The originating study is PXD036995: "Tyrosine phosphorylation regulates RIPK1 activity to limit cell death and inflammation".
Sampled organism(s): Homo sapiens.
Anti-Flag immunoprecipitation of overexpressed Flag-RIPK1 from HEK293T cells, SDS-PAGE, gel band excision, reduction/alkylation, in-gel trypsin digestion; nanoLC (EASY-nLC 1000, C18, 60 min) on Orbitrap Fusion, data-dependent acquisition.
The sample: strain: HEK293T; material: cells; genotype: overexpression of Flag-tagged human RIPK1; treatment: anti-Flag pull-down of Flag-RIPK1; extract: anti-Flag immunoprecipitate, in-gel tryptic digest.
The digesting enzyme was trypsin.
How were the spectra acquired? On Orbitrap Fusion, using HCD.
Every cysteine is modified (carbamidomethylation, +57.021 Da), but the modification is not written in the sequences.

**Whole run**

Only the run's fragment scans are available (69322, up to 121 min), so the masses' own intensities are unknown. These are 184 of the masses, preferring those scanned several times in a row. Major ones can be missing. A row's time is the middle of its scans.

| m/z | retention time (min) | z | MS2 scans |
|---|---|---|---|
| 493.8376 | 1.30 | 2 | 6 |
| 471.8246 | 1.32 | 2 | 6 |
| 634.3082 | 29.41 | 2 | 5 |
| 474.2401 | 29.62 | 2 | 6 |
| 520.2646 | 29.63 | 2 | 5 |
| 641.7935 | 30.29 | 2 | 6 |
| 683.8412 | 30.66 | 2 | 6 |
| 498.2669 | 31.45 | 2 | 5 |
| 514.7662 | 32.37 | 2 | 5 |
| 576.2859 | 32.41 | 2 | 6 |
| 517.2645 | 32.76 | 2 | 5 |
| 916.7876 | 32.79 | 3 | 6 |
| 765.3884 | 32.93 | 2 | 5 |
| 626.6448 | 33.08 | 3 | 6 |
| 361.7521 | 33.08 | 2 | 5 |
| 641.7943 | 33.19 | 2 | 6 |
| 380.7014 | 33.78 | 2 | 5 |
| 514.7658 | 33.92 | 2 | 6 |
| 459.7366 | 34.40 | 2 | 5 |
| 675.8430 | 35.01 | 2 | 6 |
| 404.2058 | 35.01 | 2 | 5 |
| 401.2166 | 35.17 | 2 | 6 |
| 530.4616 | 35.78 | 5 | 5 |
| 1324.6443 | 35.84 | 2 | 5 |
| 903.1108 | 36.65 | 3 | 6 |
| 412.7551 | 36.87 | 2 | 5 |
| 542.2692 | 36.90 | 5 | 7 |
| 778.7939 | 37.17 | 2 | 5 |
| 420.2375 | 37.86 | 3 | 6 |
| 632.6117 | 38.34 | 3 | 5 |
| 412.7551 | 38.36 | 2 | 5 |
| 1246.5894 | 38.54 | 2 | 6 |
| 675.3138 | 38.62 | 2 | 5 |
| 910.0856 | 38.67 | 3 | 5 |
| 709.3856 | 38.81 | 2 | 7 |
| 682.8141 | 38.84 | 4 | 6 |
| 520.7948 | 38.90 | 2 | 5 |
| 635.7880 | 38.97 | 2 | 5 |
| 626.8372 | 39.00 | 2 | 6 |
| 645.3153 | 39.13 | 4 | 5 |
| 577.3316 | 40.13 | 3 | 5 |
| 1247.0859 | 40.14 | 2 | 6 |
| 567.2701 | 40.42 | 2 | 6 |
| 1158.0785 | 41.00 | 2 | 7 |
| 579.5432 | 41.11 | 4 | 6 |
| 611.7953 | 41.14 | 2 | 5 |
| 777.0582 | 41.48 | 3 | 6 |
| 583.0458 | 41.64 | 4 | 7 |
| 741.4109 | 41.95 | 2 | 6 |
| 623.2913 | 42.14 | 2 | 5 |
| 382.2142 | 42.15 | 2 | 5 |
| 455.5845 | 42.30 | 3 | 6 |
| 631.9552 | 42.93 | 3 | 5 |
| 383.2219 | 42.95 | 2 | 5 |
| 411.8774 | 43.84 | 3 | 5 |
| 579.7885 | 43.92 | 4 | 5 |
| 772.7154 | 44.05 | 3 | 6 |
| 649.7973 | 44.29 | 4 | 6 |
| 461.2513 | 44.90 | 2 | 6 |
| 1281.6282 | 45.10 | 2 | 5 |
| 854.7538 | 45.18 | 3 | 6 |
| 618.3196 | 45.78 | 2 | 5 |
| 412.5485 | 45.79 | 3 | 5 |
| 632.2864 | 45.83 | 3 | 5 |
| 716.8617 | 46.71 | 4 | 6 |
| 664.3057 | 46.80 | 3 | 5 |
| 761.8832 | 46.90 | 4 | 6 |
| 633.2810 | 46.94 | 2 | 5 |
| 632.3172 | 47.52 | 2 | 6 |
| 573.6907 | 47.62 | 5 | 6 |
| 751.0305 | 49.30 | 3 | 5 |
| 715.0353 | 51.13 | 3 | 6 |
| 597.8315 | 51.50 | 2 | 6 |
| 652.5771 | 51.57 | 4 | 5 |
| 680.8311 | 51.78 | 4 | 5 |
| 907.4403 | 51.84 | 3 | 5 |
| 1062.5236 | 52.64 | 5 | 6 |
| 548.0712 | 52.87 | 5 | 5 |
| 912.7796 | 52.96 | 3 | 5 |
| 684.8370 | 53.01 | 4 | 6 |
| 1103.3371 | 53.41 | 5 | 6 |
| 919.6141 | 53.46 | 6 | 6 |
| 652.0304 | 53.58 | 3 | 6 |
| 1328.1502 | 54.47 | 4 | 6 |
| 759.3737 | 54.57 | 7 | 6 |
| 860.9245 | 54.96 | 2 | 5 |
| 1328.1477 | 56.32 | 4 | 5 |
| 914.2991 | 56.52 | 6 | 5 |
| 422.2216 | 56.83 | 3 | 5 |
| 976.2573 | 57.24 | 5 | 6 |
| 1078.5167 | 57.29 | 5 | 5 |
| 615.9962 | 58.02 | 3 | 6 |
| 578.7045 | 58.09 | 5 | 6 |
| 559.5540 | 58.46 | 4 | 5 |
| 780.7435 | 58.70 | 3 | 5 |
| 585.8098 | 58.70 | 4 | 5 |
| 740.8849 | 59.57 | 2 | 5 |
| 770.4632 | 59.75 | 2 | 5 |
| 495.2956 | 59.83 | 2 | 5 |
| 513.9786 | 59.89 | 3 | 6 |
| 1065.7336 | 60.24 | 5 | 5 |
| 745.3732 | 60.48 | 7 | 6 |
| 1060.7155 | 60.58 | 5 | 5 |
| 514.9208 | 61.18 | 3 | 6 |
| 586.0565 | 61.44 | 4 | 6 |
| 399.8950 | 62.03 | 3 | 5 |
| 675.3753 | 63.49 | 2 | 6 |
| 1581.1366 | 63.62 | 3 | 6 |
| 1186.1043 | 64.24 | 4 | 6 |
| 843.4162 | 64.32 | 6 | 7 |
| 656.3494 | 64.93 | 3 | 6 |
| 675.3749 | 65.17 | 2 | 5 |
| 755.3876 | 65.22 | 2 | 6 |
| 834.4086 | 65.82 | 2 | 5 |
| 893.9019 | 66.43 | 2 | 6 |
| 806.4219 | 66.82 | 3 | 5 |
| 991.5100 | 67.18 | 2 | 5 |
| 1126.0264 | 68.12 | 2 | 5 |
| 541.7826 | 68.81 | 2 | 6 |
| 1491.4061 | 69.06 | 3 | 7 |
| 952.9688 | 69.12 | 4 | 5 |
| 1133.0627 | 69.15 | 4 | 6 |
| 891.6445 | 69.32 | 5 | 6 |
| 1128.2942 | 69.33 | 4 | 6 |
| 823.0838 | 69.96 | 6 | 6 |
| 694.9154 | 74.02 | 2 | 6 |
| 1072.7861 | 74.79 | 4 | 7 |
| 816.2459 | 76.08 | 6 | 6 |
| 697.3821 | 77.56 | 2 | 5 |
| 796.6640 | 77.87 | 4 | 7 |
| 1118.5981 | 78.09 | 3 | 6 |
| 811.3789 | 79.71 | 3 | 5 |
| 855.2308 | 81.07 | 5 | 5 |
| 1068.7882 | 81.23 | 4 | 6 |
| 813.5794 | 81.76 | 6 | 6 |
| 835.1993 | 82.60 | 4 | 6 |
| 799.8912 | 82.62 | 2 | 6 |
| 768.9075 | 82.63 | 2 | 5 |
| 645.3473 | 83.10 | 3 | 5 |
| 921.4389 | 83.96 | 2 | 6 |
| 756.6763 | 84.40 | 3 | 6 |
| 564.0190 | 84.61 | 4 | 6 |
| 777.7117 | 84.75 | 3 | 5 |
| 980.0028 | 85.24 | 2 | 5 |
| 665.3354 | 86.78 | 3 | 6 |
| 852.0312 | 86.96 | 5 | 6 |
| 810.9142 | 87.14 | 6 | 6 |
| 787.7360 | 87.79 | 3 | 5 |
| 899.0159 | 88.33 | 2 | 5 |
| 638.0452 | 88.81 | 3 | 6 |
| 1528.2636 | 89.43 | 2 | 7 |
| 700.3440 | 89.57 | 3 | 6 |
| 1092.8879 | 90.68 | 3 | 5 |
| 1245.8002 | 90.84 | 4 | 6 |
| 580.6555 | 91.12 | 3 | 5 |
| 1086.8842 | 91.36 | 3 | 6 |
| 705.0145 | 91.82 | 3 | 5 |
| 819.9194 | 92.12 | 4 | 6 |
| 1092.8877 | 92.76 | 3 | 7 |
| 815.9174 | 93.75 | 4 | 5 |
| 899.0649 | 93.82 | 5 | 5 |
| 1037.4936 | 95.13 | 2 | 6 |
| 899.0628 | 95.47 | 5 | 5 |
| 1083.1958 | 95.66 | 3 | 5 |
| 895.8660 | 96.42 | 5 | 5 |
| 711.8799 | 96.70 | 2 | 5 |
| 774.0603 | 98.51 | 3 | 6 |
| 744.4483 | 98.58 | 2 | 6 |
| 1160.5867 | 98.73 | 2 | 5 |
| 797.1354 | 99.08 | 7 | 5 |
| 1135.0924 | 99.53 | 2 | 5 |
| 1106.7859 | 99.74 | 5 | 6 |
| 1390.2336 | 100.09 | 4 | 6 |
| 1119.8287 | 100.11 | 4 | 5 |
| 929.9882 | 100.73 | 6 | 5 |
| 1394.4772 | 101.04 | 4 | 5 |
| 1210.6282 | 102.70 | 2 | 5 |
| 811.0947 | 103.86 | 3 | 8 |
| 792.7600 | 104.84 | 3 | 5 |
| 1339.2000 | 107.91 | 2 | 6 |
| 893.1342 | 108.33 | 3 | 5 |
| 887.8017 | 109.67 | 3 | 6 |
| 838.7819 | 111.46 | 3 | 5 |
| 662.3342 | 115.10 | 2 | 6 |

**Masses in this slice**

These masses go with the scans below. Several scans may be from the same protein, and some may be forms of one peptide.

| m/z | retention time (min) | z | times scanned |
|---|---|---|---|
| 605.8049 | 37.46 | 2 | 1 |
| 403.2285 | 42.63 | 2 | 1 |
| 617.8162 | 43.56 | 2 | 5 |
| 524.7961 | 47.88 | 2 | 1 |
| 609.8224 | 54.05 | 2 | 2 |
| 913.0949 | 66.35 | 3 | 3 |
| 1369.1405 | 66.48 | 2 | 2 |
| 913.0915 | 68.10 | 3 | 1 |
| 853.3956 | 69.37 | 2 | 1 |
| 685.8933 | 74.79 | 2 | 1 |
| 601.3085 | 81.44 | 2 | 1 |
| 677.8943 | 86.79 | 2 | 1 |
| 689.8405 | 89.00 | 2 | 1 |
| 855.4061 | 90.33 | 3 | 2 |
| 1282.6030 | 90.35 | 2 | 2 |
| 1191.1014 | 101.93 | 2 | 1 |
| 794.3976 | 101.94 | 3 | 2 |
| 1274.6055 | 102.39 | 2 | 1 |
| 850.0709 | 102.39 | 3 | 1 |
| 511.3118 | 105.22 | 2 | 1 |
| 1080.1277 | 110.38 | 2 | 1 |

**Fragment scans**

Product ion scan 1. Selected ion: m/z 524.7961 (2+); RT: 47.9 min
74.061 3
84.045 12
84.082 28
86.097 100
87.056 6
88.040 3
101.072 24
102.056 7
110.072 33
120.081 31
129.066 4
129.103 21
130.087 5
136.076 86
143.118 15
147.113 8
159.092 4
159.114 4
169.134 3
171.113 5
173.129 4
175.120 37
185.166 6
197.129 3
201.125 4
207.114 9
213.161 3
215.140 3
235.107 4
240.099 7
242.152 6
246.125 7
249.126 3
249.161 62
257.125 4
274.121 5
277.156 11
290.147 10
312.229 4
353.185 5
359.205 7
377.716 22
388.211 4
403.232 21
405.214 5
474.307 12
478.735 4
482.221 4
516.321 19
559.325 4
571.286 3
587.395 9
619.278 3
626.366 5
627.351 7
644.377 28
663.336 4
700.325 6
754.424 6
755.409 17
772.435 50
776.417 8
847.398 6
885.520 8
Top hit: GALYQLIDR, probability 0.99
Marked peaks:
ion	m/z
y(1)	175.120
y(2)	290.147
y(3)	403.232
y(4)	516.321
y(5)	644.377
b(2)	129.066
b(3)	242.152
b(4)	405.214
y(5)-18	626.366
y(5)-17	627.351
a(2)	101.072
int. LY-28	249.161
int. LY	277.156
imm(Q-17)	84.045
imm(L/I)	86.097
imm(D)	88.040
imm(Y)	136.076

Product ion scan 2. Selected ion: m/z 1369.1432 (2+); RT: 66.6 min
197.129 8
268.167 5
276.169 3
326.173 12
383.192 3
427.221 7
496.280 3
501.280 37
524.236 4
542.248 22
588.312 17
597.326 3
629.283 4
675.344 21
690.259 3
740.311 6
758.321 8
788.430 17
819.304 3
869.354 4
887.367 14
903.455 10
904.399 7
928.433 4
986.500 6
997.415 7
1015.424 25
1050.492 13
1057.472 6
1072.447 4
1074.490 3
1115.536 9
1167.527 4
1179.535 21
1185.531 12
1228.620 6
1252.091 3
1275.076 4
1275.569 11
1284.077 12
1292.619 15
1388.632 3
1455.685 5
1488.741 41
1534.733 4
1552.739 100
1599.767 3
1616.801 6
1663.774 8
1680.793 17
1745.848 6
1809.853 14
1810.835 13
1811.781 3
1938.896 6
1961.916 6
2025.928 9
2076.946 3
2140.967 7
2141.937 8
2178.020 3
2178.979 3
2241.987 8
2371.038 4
Top hit: GIPVETDSEEQPYLEM[Oxidation]DLSSPQTR, probability 0.99
Marked peaks:
ion	m/z
y(2)	276.169
y(4)	501.280
y(5)	588.312
y(6)	675.344
y(7)	788.430
y(8)	903.455
y(9)	1050.492
y(10)	1179.535
y(11)	1292.619
y(12)	1455.685
y(13)	1552.739
y(14)	1680.793
y(15)	1809.853
y(16)	1938.896
y(17)	2025.928
y(19)	2241.987
y(20)	2371.038
y(22)(2+)	1284.077
b(3)	268.167
b(5)	496.280
b(6)	597.326
b(9)	928.433
b(10)	1057.472
b(11)	1185.531
y(9)-64	986.500
y(10)-64	1115.536
y(11)-64	1228.620
y(13)-64	1488.741
y(13)-18	1534.733
y(14)-64	1616.801
y(14)-17	1663.774
y(15)-64	1745.848
y(17)-64	1961.916
y(18)-64	2076.946
y(22)-18(2+)	1275.076
b(11)-18	1167.527
int. PV	197.129
int. PVE	326.173
int. PVET	427.221
int. PVETD	542.248
int. PVETDS	629.283
y(22)-18(2+) 13C	1275.569

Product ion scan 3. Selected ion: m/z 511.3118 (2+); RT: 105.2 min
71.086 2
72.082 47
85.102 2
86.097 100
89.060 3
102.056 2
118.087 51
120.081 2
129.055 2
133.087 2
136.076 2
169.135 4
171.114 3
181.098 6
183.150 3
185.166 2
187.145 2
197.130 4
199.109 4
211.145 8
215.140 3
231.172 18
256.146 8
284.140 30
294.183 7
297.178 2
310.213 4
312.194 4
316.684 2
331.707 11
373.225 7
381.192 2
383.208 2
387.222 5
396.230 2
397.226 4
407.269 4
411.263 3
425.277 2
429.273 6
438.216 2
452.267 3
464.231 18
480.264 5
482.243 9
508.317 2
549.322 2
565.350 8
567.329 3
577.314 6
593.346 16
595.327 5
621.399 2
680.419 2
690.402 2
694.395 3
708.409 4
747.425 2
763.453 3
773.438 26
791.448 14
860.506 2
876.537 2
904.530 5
Top hit: TLLWTFIK, probability 0.90
Marked peaks:
ion	m/z
y(3)	407.269
y(4)	508.317
y(5)	694.395
b(2)	215.140
y(7)-17(2+)	452.267
b(2)-18	197.130
b(3)-18	310.213
a(2)	187.145
imm(L/I)	86.097
imm(F)	120.081

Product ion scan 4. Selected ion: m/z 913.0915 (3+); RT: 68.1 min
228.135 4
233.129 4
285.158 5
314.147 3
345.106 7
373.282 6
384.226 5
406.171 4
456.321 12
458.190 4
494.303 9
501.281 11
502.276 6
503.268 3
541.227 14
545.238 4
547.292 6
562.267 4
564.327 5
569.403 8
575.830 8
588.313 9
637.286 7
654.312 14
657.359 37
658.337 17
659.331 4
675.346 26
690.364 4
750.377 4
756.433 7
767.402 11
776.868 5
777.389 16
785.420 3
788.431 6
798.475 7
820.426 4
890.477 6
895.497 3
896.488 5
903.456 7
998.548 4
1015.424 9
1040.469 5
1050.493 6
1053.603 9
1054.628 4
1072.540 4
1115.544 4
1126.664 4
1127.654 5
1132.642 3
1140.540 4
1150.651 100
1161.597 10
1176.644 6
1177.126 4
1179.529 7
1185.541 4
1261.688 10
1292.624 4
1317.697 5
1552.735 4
Same neutral mass as scan 2, in a different charge state. Recurring here: scan 2's y(5), y(6), y(7), y(8), y(9), y(10), y(11) and y(13).
Top hit: GIPVETDSEEQPYLEM[Oxidation]DLSSPQTR, probability 0.90
Marked peaks:
ion	m/z
y(4)	501.281
y(5)	588.313
y(6)	675.346
y(7)	788.431
y(8)	903.456
y(9)	1050.493
y(10)	1179.529
y(11)	1292.624
y(13)	1552.735
y(13)(2+)	776.868
b(11)	1185.541
y(10)-64	1115.544

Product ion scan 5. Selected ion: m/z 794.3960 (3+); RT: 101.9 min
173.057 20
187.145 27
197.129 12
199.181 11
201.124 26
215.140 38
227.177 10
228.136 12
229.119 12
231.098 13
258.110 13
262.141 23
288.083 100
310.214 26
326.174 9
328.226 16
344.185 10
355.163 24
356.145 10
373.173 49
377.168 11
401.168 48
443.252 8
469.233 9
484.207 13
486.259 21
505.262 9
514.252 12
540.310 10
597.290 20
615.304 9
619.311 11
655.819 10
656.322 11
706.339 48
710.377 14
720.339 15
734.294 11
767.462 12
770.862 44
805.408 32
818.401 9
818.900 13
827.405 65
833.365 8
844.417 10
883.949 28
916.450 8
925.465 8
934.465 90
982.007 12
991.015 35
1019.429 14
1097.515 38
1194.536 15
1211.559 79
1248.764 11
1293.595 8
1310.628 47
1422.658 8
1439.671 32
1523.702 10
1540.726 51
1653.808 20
Top hit: GDDILTILTEVNYEVSNKDDK, probability 0.99
Marked peaks:
ion	m/z
y(2)	262.141
y(3)	377.168
y(4)	505.262
y(5)	619.311
y(6)	706.339
y(7)	805.408
y(9)	1097.515
y(10)	1211.559
y(11)	1310.628
y(11)(2+)	655.819
y(12)	1439.671
y(12)(2+)	720.339
y(13)	1540.726
y(13)(2+)	770.862
y(14)	1653.808
y(14)(2+)	827.405
y(15)(2+)	883.949
y(17)(2+)	991.015
b(2)	173.057
b(3)	288.083
b(4)	401.168
b(5)	514.252
b(6)	615.304
y(10)-17	1194.536
y(11)-17	1293.595
y(13)-17	1523.702
y(14)-18(2+)	818.401
y(16)-18(2+)	925.465
y(17)-18(2+)	982.007
b(6)-18	597.290
b(7)-18	710.377
a(4)	373.173
a(5)	486.259
int. LT-28	187.145
int. LT-18	197.129
int. IL-28	199.181
int. DI-28	201.124
int. LT	215.140
int. IL	227.177
int. DI	229.119
int. TE	231.098
int. ILT-18	310.214
int. LTE-18	326.174
int. ILT	328.226
int. LTE	344.185
int. DILT	443.252
y(11)(2+) 13C	656.322
y(14)-18(2+) 13C	818.900

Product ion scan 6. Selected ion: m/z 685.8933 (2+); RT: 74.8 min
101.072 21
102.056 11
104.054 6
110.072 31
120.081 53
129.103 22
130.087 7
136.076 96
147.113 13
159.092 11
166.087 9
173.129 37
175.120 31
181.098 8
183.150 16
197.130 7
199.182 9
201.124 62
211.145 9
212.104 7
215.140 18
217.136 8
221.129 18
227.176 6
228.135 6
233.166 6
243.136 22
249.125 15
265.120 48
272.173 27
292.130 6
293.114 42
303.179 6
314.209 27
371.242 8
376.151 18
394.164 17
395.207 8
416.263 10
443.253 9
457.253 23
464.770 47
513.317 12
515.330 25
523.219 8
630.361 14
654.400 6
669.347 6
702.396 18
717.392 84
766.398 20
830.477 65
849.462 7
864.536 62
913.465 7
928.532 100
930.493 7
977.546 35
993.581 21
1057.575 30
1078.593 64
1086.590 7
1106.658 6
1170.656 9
Top hit: SLIEPISM[Oxidation]IVPR, probability 0.99
Marked peaks:
ion	m/z
y(1)	175.120
y(2)	272.173
y(3)	371.242
y(8)	928.532
y(8)(2+)	464.770
y(9)	1057.575
y(10)	1170.656
b(2)	201.124
b(3)	314.209
b(4)	443.253
y(6)-64	654.400
y(8)-64	864.536
y(9)-64	993.581
y(10)-64	1106.658
a(2)	173.129
int. M[Oxidation]IVP	457.253
imm(E)	102.056
imm(M)	104.054

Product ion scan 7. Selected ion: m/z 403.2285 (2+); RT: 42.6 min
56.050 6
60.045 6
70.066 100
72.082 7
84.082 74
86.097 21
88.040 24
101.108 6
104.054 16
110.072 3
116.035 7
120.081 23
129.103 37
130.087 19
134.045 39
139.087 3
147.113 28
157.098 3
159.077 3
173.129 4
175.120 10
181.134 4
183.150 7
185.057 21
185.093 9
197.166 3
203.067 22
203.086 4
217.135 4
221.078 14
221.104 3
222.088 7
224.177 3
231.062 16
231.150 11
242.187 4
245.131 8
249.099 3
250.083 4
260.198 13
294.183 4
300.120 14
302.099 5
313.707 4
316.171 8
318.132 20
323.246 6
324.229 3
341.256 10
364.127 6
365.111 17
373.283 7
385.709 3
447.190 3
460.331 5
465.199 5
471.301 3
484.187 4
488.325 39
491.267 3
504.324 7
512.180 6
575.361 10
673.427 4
Top hit: KLVFPSD, probability 0.99
Marked peaks:
ion	m/z
y(1)	134.045
y(2)	221.078
y(3)	318.132
y(4)	465.199
b(2)	242.187
b(3)	341.256
b(4)	488.325
y(1)-18	116.035
y(2)-18	203.067
y(3)-18	300.120
y(4)-18	447.190
b(2)-18	224.177
b(3)-18	323.246
b(3)-17	324.229
b(4)-17	471.301
a(1)	101.108
a(4)	460.331
int. PS-28	157.098
int. PS	185.093
int. FP-28	217.135
int. FP	245.131
imm(S)	60.045
imm(P)	70.066
imm(V)	72.082
imm(K-17)	84.082
imm(L/I)	86.097
imm(D)	88.040
imm(F)	120.081
Probably mixed in: DDAMLLK [z=2] - y(1) 147.113, b(2) 231.062, y(2) 260.198, b(3) 302.099, y(3) 373.283, y(4) 504.324, y(5) 575.361

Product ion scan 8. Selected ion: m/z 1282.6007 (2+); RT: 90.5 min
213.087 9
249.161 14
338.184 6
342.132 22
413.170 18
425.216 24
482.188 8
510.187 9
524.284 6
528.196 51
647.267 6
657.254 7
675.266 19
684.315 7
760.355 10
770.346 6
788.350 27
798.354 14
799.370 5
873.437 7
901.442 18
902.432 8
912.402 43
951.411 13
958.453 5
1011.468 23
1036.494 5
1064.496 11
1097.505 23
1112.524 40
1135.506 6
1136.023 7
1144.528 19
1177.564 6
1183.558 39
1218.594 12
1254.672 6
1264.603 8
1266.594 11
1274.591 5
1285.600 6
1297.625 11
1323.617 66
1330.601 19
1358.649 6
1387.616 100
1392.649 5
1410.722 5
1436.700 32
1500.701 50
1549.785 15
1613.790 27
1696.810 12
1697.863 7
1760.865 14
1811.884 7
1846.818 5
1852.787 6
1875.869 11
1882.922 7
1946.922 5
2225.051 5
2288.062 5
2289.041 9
Top hit: YIPDEADFLLGM[Oxidation]ATVNNCVSYR, probability 0.99
Marked peaks:
ion	m/z
y(2)	338.184
y(3)	425.216
y(4)	524.284
y(5)	684.315
y(6)	798.354
y(7)	912.402
y(8)	1011.468
y(9)	1112.524
y(10)	1183.558
y(11)	1330.601
y(12)	1387.616
y(13)	1500.701
y(14)	1613.790
y(15)	1760.865
y(16)	1875.869
y(17)	1946.922
y(20)	2288.062
y(20)(2+)	1144.528
b(8)	951.411
b(9)	1064.496
b(10)	1177.564
y(11)-64	1266.594
y(12)-64	1323.617
y(13)-64	1436.700
y(14)-64	1549.785
y(16)-64	1811.884
y(17)-64	1882.922
y(20)-18(2+)	1135.506
y(20)-17(2+)	1136.023
a(2)	249.161
int. PD	213.087
int. PDE	342.132
int. PDEA	413.170
int. PDEAD	528.196
int. PDEADF	675.266

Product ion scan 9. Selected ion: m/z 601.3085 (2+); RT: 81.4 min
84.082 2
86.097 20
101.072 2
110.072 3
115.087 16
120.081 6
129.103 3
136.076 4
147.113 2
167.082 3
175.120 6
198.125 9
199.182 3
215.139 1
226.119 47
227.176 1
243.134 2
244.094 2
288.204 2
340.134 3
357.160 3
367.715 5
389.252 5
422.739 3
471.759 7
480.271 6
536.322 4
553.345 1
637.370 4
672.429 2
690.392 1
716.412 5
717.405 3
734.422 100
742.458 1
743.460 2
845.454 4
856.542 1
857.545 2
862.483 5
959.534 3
Top hit: [Gln->pyro-Glu]-QMPQPTFTLR, probability 0.99
Marked peaks:
ion	m/z
y(1)	175.120
y(2)	288.204
y(3)	389.252
y(4)	536.322
y(5)	637.370
y(6)	734.422
y(6)(2+)	367.715
y(7)	862.483
y(8)	959.534
y(8)(2+)	480.271
b(3)	340.134
y(6)-18	716.412
y(7)-17	845.454
y(7)-18(2+)	422.739
y(8)-17(2+)	471.759
int. PQ-28	198.125
int. TL	215.139
int. PQ	226.119
int. MPQ	357.160
imm(L/I)	86.097
imm(Q)	101.072
imm(F)	120.081

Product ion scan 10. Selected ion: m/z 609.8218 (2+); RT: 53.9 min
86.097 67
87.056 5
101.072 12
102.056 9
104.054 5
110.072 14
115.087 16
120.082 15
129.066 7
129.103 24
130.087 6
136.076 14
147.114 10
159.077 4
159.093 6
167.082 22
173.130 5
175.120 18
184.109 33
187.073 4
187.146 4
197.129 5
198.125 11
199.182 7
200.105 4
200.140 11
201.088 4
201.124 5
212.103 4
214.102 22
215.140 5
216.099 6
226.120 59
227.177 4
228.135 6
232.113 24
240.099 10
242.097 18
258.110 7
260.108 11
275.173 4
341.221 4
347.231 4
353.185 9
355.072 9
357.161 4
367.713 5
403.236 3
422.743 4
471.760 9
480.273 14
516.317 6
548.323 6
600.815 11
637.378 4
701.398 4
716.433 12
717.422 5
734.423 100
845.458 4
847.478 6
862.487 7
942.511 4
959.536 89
Relative to scan 9, this peptide measures about 17.03 Da heavier. The peaks in common include scan 9's y(1), y(6), y(6)(2+), y(7), y(8) and y(8)(2+). Moved by the same mass: scan 9's b(3) to 357.161.
Top hit: QMPQPTFTLR, probability 0.99
Marked peaks:
ion	m/z
y(1)	175.120
y(6)	734.423
y(6)(2+)	367.713
y(7)	862.487
y(8)	959.536
y(8)(2+)	480.273
b(2)	260.108
b(3)	357.161
y(7)-17	845.458
y(7)-18(2+)	422.743
y(8)-17	942.511
y(8)-17(2+)	471.760
b(2)-18	242.097
a(1)	101.072
a(2)	232.113
precursor-18(2+)	600.815
int. TL-28	187.146
int. TL-18	197.129
int. PQ-28	198.125
int. TL	215.140
int. PQ	226.120
imm(L/I)	86.097
imm(M)	104.054
imm(F)	120.082

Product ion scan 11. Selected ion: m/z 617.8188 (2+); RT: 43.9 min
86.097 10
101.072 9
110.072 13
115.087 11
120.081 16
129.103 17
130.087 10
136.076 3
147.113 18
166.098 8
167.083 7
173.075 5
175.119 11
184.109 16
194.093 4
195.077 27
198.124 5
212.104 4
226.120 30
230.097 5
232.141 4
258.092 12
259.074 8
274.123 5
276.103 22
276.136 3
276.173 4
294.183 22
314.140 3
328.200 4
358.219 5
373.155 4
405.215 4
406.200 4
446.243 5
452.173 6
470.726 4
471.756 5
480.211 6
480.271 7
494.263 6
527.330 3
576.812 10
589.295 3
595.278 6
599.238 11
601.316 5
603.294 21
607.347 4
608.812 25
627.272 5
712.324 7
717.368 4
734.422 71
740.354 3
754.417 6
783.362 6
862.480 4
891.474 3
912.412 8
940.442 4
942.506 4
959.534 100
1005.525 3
Compared with scan 10, the neutral mass is about 15.99 Da heavier. Recurring here: that scan's y(1), y(6), y(7), y(8) and y(8)(2+). Moved by the same mass: that scan's b(2) to 276.103, b(3) to 373.155.
Top hit: QM[Oxidation]PQPTFTLR, probability 0.90
Marked peaks:
ion	m/z
y(1)	175.119
y(6)	734.422
y(7)	862.480
y(8)	959.534
y(8)(2+)	480.271
b(2)	276.103
b(3)	373.155
y(8)-17	942.506
y(8)-17(2+)	471.756
b(2)-64	212.104
b(2)-18	258.092
b(2)-17	259.074
a(1)	101.072
precursor-18(2+)	608.812
int. PQ-28	198.124
int. PQ	226.120
imm(L/I)	86.097
imm(F)	120.081

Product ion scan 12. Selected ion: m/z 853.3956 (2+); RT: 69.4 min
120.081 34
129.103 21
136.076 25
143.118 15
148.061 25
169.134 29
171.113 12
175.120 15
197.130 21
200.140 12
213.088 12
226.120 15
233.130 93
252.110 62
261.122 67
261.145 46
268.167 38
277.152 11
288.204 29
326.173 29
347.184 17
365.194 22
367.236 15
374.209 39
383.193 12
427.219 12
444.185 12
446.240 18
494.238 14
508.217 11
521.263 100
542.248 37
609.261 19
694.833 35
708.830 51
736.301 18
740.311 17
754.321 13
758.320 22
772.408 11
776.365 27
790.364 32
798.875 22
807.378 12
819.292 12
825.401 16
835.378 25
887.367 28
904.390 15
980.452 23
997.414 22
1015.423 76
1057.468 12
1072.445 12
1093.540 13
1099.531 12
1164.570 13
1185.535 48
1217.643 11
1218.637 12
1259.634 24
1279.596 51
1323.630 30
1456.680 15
Relative to scan 4, the neutral mass is about 1031.48 Da lighter. Recurring here: scan 4's b(11). Moved by the same mass: that scan's y(11) to 261.145 (y(2) here), y(13) to 521.263 (y(4) here).
Top hit: GIPVETDSEEQPYLE, probability 0.99
Marked peaks:
ion	m/z
y(1)	148.061
y(2)	261.145
y(4)	521.263
b(2)	171.113
b(3)	268.167
b(4)	367.236
b(10)	1057.468
b(11)	1185.535
a(2)	143.118
int. PVE	326.173
int. PYL	374.209
int. PVET	427.219
int. PVETD	542.248
imm(Y)	136.076

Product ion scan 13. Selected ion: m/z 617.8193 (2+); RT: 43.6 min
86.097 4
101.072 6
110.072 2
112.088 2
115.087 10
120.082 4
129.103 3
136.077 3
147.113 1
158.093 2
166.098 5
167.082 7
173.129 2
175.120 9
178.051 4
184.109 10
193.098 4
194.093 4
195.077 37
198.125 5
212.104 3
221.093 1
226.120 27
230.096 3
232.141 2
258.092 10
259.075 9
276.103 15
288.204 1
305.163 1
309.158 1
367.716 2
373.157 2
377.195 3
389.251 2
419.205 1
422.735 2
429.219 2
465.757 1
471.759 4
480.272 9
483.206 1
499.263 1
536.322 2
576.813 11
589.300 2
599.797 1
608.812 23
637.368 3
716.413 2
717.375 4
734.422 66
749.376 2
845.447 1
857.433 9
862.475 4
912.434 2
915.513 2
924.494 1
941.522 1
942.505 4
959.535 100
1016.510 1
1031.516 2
Same precursor as scan 11 and at about the same time. Shared peaks include scan 11's b(2), b(3), y(1), y(6), y(7), y(8) and y(8)(2+).
Top hit: QM[Oxidation]PQPTFTLR, probability 0.99
Marked peaks:
ion	m/z
y(1)	175.120
y(2)	288.204
y(3)	389.251
y(4)	536.322
y(5)	637.368
y(6)	734.422
y(6)(2+)	367.716
y(7)	862.475
y(8)	959.535
y(8)(2+)	480.272
b(2)	276.103
b(3)	373.157
y(1)-17	158.093
y(6)-18	716.413
y(7)-17	845.447
y(7)-18(2+)	422.735
y(8)-18	941.522
y(8)-17	942.505
y(8)-17(2+)	471.759
b(2)-64	212.104
b(2)-18	258.092
b(2)-17	259.075
b(3)-64	309.158
b(4)-18	483.206
a(1)	101.072
precursor-18(2+)	608.812
int. PQ-28	198.125
int. PQ	226.120
imm(L/I)	86.097
imm(R-17)	112.088
imm(F)	120.082

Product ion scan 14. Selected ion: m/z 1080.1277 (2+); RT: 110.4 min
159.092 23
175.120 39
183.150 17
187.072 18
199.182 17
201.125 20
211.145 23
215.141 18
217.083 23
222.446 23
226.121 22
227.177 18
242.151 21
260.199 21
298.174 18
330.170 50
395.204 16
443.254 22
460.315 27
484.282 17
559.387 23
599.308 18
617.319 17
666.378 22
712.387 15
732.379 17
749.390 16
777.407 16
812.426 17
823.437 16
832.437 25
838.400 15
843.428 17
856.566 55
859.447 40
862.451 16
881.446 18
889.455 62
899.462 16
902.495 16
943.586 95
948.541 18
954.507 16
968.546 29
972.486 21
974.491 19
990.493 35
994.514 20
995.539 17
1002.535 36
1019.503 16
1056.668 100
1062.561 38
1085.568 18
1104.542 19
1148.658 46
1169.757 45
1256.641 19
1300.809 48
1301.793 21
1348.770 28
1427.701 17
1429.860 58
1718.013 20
Top hit: TDLLSSLEMILSPTVVSILK, probability 0.99
Marked peaks:
ion	m/z
y(2)	260.199
y(4)	460.315
y(5)	559.387
y(8)	856.566
y(9)	943.586
y(10)	1056.668
y(11)	1169.757
y(12)	1300.809
y(13)	1429.860
b(2)	217.083
b(3)	330.170
b(4)	443.254
b(6)	617.319
b(8)	859.447
b(9)	990.493
b(6)-18	599.308
b(7)-18	712.387
b(9)-18	972.486
b(10)-18	1085.568
int. LL-28	199.182
int. LS	201.125
int. LL	227.177
int. PTVVS	484.282

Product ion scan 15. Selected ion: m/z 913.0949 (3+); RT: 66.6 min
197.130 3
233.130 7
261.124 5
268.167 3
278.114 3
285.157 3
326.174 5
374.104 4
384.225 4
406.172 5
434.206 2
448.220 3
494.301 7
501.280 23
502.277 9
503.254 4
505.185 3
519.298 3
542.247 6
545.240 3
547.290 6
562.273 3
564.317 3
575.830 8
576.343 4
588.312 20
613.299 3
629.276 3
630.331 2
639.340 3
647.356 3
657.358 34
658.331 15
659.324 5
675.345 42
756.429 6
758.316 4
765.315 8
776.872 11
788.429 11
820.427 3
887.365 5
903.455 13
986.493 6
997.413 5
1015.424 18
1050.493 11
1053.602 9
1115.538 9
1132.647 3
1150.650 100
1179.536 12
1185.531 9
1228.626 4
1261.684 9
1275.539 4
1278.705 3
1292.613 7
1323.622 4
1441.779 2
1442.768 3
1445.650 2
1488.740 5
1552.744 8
Same neutral mass as scan 2, at another charge and at about the same time. Recurring here: scan 2's y(5), y(6), y(7), y(8), y(9), y(10), y(11) and y(13).
Top hit: GIPVETDSEEQPYLEM[Oxidation]DLSSPQTR, probability 0.90
Marked peaks:
ion	m/z
y(4)	501.280
y(5)	588.312
y(6)	675.345
y(7)	788.429
y(8)	903.455
y(9)	1050.493
y(10)	1179.536
y(11)	1292.613
y(13)	1552.744
y(13)(2+)	776.872
b(3)	268.167
b(11)	1185.531
b(13)	1445.650
y(9)-64	986.493
y(10)-64	1115.538
y(11)-64	1228.626
y(13)-64	1488.740
int. PVE	326.174
int. PYLE	503.254
int. PVETD	542.247
int. PVETDS	629.276
int. PYLEM[Oxidation]D	765.315

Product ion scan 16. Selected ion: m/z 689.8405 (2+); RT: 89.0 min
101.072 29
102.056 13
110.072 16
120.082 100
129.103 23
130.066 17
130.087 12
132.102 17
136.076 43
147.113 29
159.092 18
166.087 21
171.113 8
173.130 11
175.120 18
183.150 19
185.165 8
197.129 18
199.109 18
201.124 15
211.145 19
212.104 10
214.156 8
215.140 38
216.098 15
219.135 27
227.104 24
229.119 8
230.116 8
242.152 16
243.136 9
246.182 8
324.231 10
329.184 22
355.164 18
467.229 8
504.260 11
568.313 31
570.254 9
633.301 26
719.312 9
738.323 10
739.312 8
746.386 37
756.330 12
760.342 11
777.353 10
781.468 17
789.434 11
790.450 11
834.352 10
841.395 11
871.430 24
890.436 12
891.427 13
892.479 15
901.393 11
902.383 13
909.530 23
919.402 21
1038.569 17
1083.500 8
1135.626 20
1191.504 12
Top hit: NPAEGTWYIQSL, probability 0.99
Marked peaks:
ion	m/z
y(1)	132.102
y(2)	219.135
b(2)	212.104
b(6)	570.254
b(7)	756.330
b(8)	919.402
y(2)-18	201.124
y(3)-18	329.184
b(7)-18	738.323
b(7)-17	739.312
b(8)-18	901.393
int. PAEG	355.164
imm(Q)	101.072
imm(E)	102.056
imm(Y)	136.076
imm(W)	159.092

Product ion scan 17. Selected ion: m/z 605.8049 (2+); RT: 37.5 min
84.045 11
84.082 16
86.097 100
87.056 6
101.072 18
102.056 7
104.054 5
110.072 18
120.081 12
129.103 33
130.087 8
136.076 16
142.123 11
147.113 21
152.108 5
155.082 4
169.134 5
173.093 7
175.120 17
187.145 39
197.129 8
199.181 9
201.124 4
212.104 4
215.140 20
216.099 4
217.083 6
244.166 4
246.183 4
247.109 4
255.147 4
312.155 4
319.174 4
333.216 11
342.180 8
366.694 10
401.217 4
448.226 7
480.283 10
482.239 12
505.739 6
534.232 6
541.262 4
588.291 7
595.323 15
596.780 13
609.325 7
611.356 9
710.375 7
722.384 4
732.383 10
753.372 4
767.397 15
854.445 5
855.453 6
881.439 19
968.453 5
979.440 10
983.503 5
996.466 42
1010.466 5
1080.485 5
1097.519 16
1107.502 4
Top hit: LTDNGTEFSVK, probability 0.99
Marked peaks:
ion	m/z
y(1)	147.113
y(2)	246.183
y(3)	333.216
y(4)	480.283
y(5)	609.325
y(6)	710.375
y(7)	767.397
y(8)	881.439
y(9)	996.466
y(10)	1097.519
b(2)	215.140
y(1)-18	129.103
y(1)-17	130.087
y(9)-17	979.440
y(10)-17	1080.485
b(2)-18	197.129
b(3)-18	312.155
a(2)	187.145
int. TD	217.083
imm(E-18)	84.045
imm(K-17)	84.082
imm(L/I)	86.097
imm(N)	87.056
imm(E)	102.056
imm(F)	120.081

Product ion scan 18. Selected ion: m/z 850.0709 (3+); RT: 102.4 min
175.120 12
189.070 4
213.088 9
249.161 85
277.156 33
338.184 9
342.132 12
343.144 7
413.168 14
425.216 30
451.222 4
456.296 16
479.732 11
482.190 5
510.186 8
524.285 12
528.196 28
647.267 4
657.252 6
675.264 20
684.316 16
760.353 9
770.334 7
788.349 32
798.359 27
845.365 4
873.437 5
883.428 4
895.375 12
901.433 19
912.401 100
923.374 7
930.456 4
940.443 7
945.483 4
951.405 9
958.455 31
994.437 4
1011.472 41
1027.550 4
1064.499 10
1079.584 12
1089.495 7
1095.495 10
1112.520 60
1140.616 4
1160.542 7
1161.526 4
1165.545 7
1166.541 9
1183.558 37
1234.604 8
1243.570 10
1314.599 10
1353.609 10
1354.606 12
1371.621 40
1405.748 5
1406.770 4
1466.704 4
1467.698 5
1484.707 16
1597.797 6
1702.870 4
Relative to scan 8, this peptide measures about 16.00 Da lighter. Shared peaks include that scan's y(3), y(4), y(5), y(6), y(7), y(8), y(9) and y(10). Moved by the same mass: scan 8's y(11) to 1314.599, y(12) to 1371.621, y(13) to 1484.707, y(14) to 1597.797.
Top hit: YIPDEADFLLGMATVNNCVSYR, probability 0.99
Marked peaks:
ion	m/z
y(1)	175.120
y(2)	338.184
y(3)	425.216
y(4)	524.285
y(5)	684.316
y(6)	798.359
y(7)	912.401
y(8)	1011.472
y(9)	1112.520
y(10)	1183.558
y(11)	1314.599
y(12)	1371.621
y(13)	1484.707
y(14)	1597.797
y(16)(2+)	930.456
b(2)	277.156
b(8)	951.405
b(9)	1064.499
b(11)	1234.604
y(7)-17	895.375
y(8)-17	994.437
y(9)-17	1095.495
y(10)-18	1165.545
y(10)-17	1166.541
y(12)-18	1353.609
y(12)-17	1354.606
y(13)-18	1466.704
a(2)	249.161
int. GM	189.070
int. PD	213.088
int. PDE	342.132
int. PDEA	413.168
int. PDEAD	528.196
int. PDEADF	675.264
y(13)-18 13C	1467.698

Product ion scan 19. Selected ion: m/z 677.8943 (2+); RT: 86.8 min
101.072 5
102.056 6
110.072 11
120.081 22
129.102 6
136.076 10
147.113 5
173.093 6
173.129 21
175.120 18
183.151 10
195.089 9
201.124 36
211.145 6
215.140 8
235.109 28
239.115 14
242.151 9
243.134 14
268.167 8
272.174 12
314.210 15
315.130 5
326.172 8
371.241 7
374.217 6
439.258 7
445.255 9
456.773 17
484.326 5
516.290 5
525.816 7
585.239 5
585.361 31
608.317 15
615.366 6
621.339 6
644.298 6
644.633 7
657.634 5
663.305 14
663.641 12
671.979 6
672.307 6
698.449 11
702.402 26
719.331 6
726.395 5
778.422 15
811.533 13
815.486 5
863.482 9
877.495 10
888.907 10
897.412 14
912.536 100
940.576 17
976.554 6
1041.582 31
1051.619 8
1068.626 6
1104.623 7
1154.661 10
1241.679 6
Relative to scan 6, the neutral mass is about 16.00 Da lighter. Recurring here: that scan's b(2), b(3), y(1), y(2) and y(3). Moved by the same mass, divided by the ion's charge: that scan's y(8) to 912.536, y(8)(2+) to 456.773, y(9) to 1041.582, y(10) to 1154.661.
Top hit: SLIEPISMIVPR, probability 0.99
Marked peaks:
ion	m/z
y(1)	175.120
y(2)	272.174
y(3)	371.241
y(4)	484.326
y(5)	615.366
y(6)	702.402
y(7)	815.486
y(8)	912.536
y(8)(2+)	456.773
y(9)	1041.582
y(10)	1154.661
b(2)	201.124
b(3)	314.210
a(2)	173.129
imm(E)	102.056

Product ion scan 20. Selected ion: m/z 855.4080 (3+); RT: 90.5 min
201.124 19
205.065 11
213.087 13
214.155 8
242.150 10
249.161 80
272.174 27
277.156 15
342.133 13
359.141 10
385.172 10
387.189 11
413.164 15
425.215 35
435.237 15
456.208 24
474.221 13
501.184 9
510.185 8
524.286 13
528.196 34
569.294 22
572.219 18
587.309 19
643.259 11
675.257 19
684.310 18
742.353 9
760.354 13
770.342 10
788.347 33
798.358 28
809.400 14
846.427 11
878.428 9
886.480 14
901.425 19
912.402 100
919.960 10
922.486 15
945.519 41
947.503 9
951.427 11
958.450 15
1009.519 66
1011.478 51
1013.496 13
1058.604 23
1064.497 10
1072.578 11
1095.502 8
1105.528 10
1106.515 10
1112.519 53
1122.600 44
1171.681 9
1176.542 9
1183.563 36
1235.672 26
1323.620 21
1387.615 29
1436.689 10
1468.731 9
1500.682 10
The same neutral mass as scan 8, at another charge and at about the same time. Shared peaks include scan 8's y(5), y(6), y(7), y(8), y(9), y(10), y(12) and y(13).
Top hit: YIPDEADFLLGM[Oxidation]ATVNNCVSYR, probability 0.99
Marked peaks:
ion	m/z
y(3)	425.215
y(4)	524.286
y(5)	684.310
y(6)	798.358
y(7)	912.402
y(8)	1011.478
y(9)	1112.519
y(10)	1183.563
y(12)	1387.615
y(13)	1500.682
b(2)	277.156
b(9)	1064.497
y(9)-17	1095.502
y(12)-64	1323.620
a(2)	249.161
int. PDE	342.133
int. PDEAD	528.196
Probably mixed in: SLSDALISLQM[Oxidation]VYPR [z=2] - b(2) 201.124, y(2) 272.174, y(3) 435.237, b(5) 474.221, b(6) 587.309, y(6) 809.400, y(7) 922.486, y(8) 1009.519, y(9) 1122.600

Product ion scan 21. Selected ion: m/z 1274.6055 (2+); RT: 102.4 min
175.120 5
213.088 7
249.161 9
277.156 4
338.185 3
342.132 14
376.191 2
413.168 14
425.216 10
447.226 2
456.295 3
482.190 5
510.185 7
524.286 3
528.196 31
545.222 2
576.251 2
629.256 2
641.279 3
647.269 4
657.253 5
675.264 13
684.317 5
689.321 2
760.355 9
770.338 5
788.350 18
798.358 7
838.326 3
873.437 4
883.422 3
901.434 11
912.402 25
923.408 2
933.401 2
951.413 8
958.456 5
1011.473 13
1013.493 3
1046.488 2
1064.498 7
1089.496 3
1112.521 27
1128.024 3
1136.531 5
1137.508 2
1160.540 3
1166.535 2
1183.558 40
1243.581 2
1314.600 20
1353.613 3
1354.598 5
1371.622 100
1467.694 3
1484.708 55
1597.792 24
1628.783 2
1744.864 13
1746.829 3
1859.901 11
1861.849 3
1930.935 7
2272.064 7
Same neutral mass as scan 18, at another charge and at about the same time. The peaks in common include scan 18's y(7), y(8), y(9), y(10), y(11), y(12), y(13) and y(14).
Top hit: YIPDEADFLLGMATVNNCVSYR, probability 0.99
Marked peaks:
ion	m/z
y(1)	175.120
y(2)	338.185
y(3)	425.216
y(4)	524.286
y(5)	684.317
y(6)	798.358
y(7)	912.402
y(8)	1011.473
y(9)	1112.521
y(10)	1183.558
y(11)	1314.600
y(12)	1371.622
y(13)	1484.708
y(14)	1597.792
y(15)	1744.864
y(16)	1859.901
y(17)	1930.935
y(20)	2272.064
y(20)(2+)	1136.531
b(2)	277.156
b(6)	689.321
b(8)	951.413
b(9)	1064.498
y(10)-17	1166.535
y(12)-18	1353.613
y(12)-17	1354.598
y(20)-17(2+)	1128.024
b(8)-18	933.401
b(9)-18	1046.488
a(2)	249.161
int. PD	213.088
int. PDE	342.132
int. DFL	376.191
int. PDEA	413.168
int. ADFL	447.226
int. PDEAD	528.196
int. PDEADF	675.264

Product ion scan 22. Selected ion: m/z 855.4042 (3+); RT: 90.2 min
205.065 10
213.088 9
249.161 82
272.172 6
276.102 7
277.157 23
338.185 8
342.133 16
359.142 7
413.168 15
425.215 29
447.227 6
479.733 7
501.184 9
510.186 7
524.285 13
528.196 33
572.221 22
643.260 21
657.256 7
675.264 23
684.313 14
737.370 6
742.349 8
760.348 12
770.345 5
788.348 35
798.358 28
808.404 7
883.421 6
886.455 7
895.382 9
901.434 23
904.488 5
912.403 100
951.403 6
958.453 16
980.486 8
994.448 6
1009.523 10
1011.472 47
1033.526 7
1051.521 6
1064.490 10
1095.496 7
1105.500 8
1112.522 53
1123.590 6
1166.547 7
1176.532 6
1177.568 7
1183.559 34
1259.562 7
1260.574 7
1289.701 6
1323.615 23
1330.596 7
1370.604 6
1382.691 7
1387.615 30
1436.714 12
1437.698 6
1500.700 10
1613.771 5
Same neutral mass as scan 8, at another charge and at about the same time. Recurring here: scan 8's y(7), y(8), y(9), y(10), y(11), y(12), y(13) and y(14).
Top hit: YIPDEADFLLGM[Oxidation]ATVNNCVSYR, probability 0.99
Marked peaks:
ion	m/z
y(2)	338.185
y(3)	425.215
y(4)	524.285
y(5)	684.313
y(6)	798.358
y(7)	912.403
y(8)	1011.472
y(9)	1112.522
y(10)	1183.559
y(11)	1330.596
y(12)	1387.615
y(13)	1500.700
y(14)	1613.771
b(2)	277.157
b(8)	951.403
b(9)	1064.490
b(10)	1177.568
y(7)-17	895.382
y(8)-17	994.448
y(9)-17	1095.496
y(12)-64	1323.615
y(12)-17	1370.604
y(13)-17(2+)	742.349
a(2)	249.161
int. GM[Oxidation]	205.065
int. PD	213.088
int. GM[Oxidation]A	276.102
int. PDE	342.133
int. PDEA	413.168
int. ADFL	447.227
int. PDEAD	528.196
int. PDEADF	675.264

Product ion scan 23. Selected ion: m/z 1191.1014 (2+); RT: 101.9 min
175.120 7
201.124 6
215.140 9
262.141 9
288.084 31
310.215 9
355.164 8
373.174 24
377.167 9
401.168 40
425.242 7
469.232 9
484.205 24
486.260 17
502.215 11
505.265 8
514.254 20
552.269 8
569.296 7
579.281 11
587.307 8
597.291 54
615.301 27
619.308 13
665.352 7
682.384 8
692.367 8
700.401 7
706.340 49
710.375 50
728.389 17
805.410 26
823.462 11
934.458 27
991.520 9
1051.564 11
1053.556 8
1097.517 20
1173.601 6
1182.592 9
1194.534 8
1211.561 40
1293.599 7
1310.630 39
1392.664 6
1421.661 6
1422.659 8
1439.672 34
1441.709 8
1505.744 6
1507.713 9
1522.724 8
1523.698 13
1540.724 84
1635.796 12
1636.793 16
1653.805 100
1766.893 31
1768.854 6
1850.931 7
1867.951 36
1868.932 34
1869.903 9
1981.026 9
The same neutral mass as scan 5, at another charge and at about the same time. The peaks in common include that scan's y(6), y(7), y(9), y(10), y(11), y(12), y(13) and y(14).
Top hit: GDDILTILTEVNYEVSNKDDK, probability 0.99
Marked peaks:
ion	m/z
y(2)	262.141
y(3)	377.167
y(4)	505.265
y(5)	619.308
y(6)	706.340
y(7)	805.410
y(8)	934.458
y(9)	1097.517
y(10)	1211.561
y(11)	1310.630
y(12)	1439.672
y(13)	1540.724
y(14)	1653.805
y(15)	1766.893
y(16)	1867.951
y(17)	1981.026
b(3)	288.084
b(4)	401.168
b(5)	514.254
b(6)	615.301
b(7)	728.389
y(10)-17	1194.534
y(11)-17	1293.599
y(12)-18	1421.661
y(12)-17	1422.659
y(13)-18	1522.724
y(13)-17	1523.698
y(14)-18	1635.796
y(14)-17	1636.793
b(6)-18	597.291
b(7)-18	710.375
b(8)-18	823.462
b(10)-18	1053.556
a(4)	373.174
a(5)	486.260
a(6)	587.307
precursor-17(2+)	1182.592
int. LT	215.140

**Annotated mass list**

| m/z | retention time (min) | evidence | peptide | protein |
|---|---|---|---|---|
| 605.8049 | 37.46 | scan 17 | LTDNGTEFSVK | KIF11 |
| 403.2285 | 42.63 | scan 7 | KLVFPSD | CASP8 |
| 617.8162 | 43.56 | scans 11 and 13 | QM[Oxidation]PQPTFTLR | CASP8 |
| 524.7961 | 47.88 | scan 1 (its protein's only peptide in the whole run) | GALYQLIDR | TLL1 (rests on one peptide) |
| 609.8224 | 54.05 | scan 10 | QMPQPTFTLR | CASP8 |
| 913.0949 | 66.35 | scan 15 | GIPVETDSEEQPYLEM[Oxidation]DLSSPQTR | CASP8 |
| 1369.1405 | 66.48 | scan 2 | GIPVETDSEEQPYLEM[Oxidation]DLSSPQTR | CASP8 |
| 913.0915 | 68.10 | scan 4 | GIPVETDSEEQPYLEM[Oxidation]DLSSPQTR | CASP8 |
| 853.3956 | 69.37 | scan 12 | GIPVETDSEEQPYLE | CASP8 |
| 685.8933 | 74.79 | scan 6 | SLIEPISM[Oxidation]IVPR | CORO2A |
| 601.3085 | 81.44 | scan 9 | [Gln->pyro-Glu]-QMPQPTFTLR | CASP8 |
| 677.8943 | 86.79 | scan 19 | SLIEPISMIVPR | CORO2A |
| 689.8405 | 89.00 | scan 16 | NPAEGTWYIQSL | CASP8 |
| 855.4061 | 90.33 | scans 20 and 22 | YIPDEADFLLGM[Oxidation]ATVNNCVSYR | CASP8 |
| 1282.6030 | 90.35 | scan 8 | YIPDEADFLLGM[Oxidation]ATVNNCVSYR | CASP8 |
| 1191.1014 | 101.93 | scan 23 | GDDILTILTEVNYEVSNKDDK | CASP8 |
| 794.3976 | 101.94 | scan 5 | GDDILTILTEVNYEVSNKDDK | CASP8 |
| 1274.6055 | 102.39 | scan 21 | YIPDEADFLLGMATVNNCVSYR | CASP8 |
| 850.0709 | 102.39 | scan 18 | YIPDEADFLLGMATVNNCVSYR | CASP8 |
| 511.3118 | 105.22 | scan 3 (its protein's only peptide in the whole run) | TLLWTFIK | CACNA1C (or a close relative) (rests on one peptide) |
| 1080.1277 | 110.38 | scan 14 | TDLLSSLEMILSPTVVSILK | KIF11 |

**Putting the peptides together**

- Scans 2, 4, 5, 7, 8, 9, 10, 11, 12, 13, 15, 16, 18, 20, 21, 22 and 23: 7 peptides of Caspase-8 (CASP8, Q14790). These scans cover residues 368-425, 436-456, 462-471 and 473-479 of its 479 residues.
- Scans 14 and 17: 2 peptides of Kinesin-like protein KIF11 (KIF11, P52732). These scans cover residues 147-157 and 630-649 of its 1056 residues.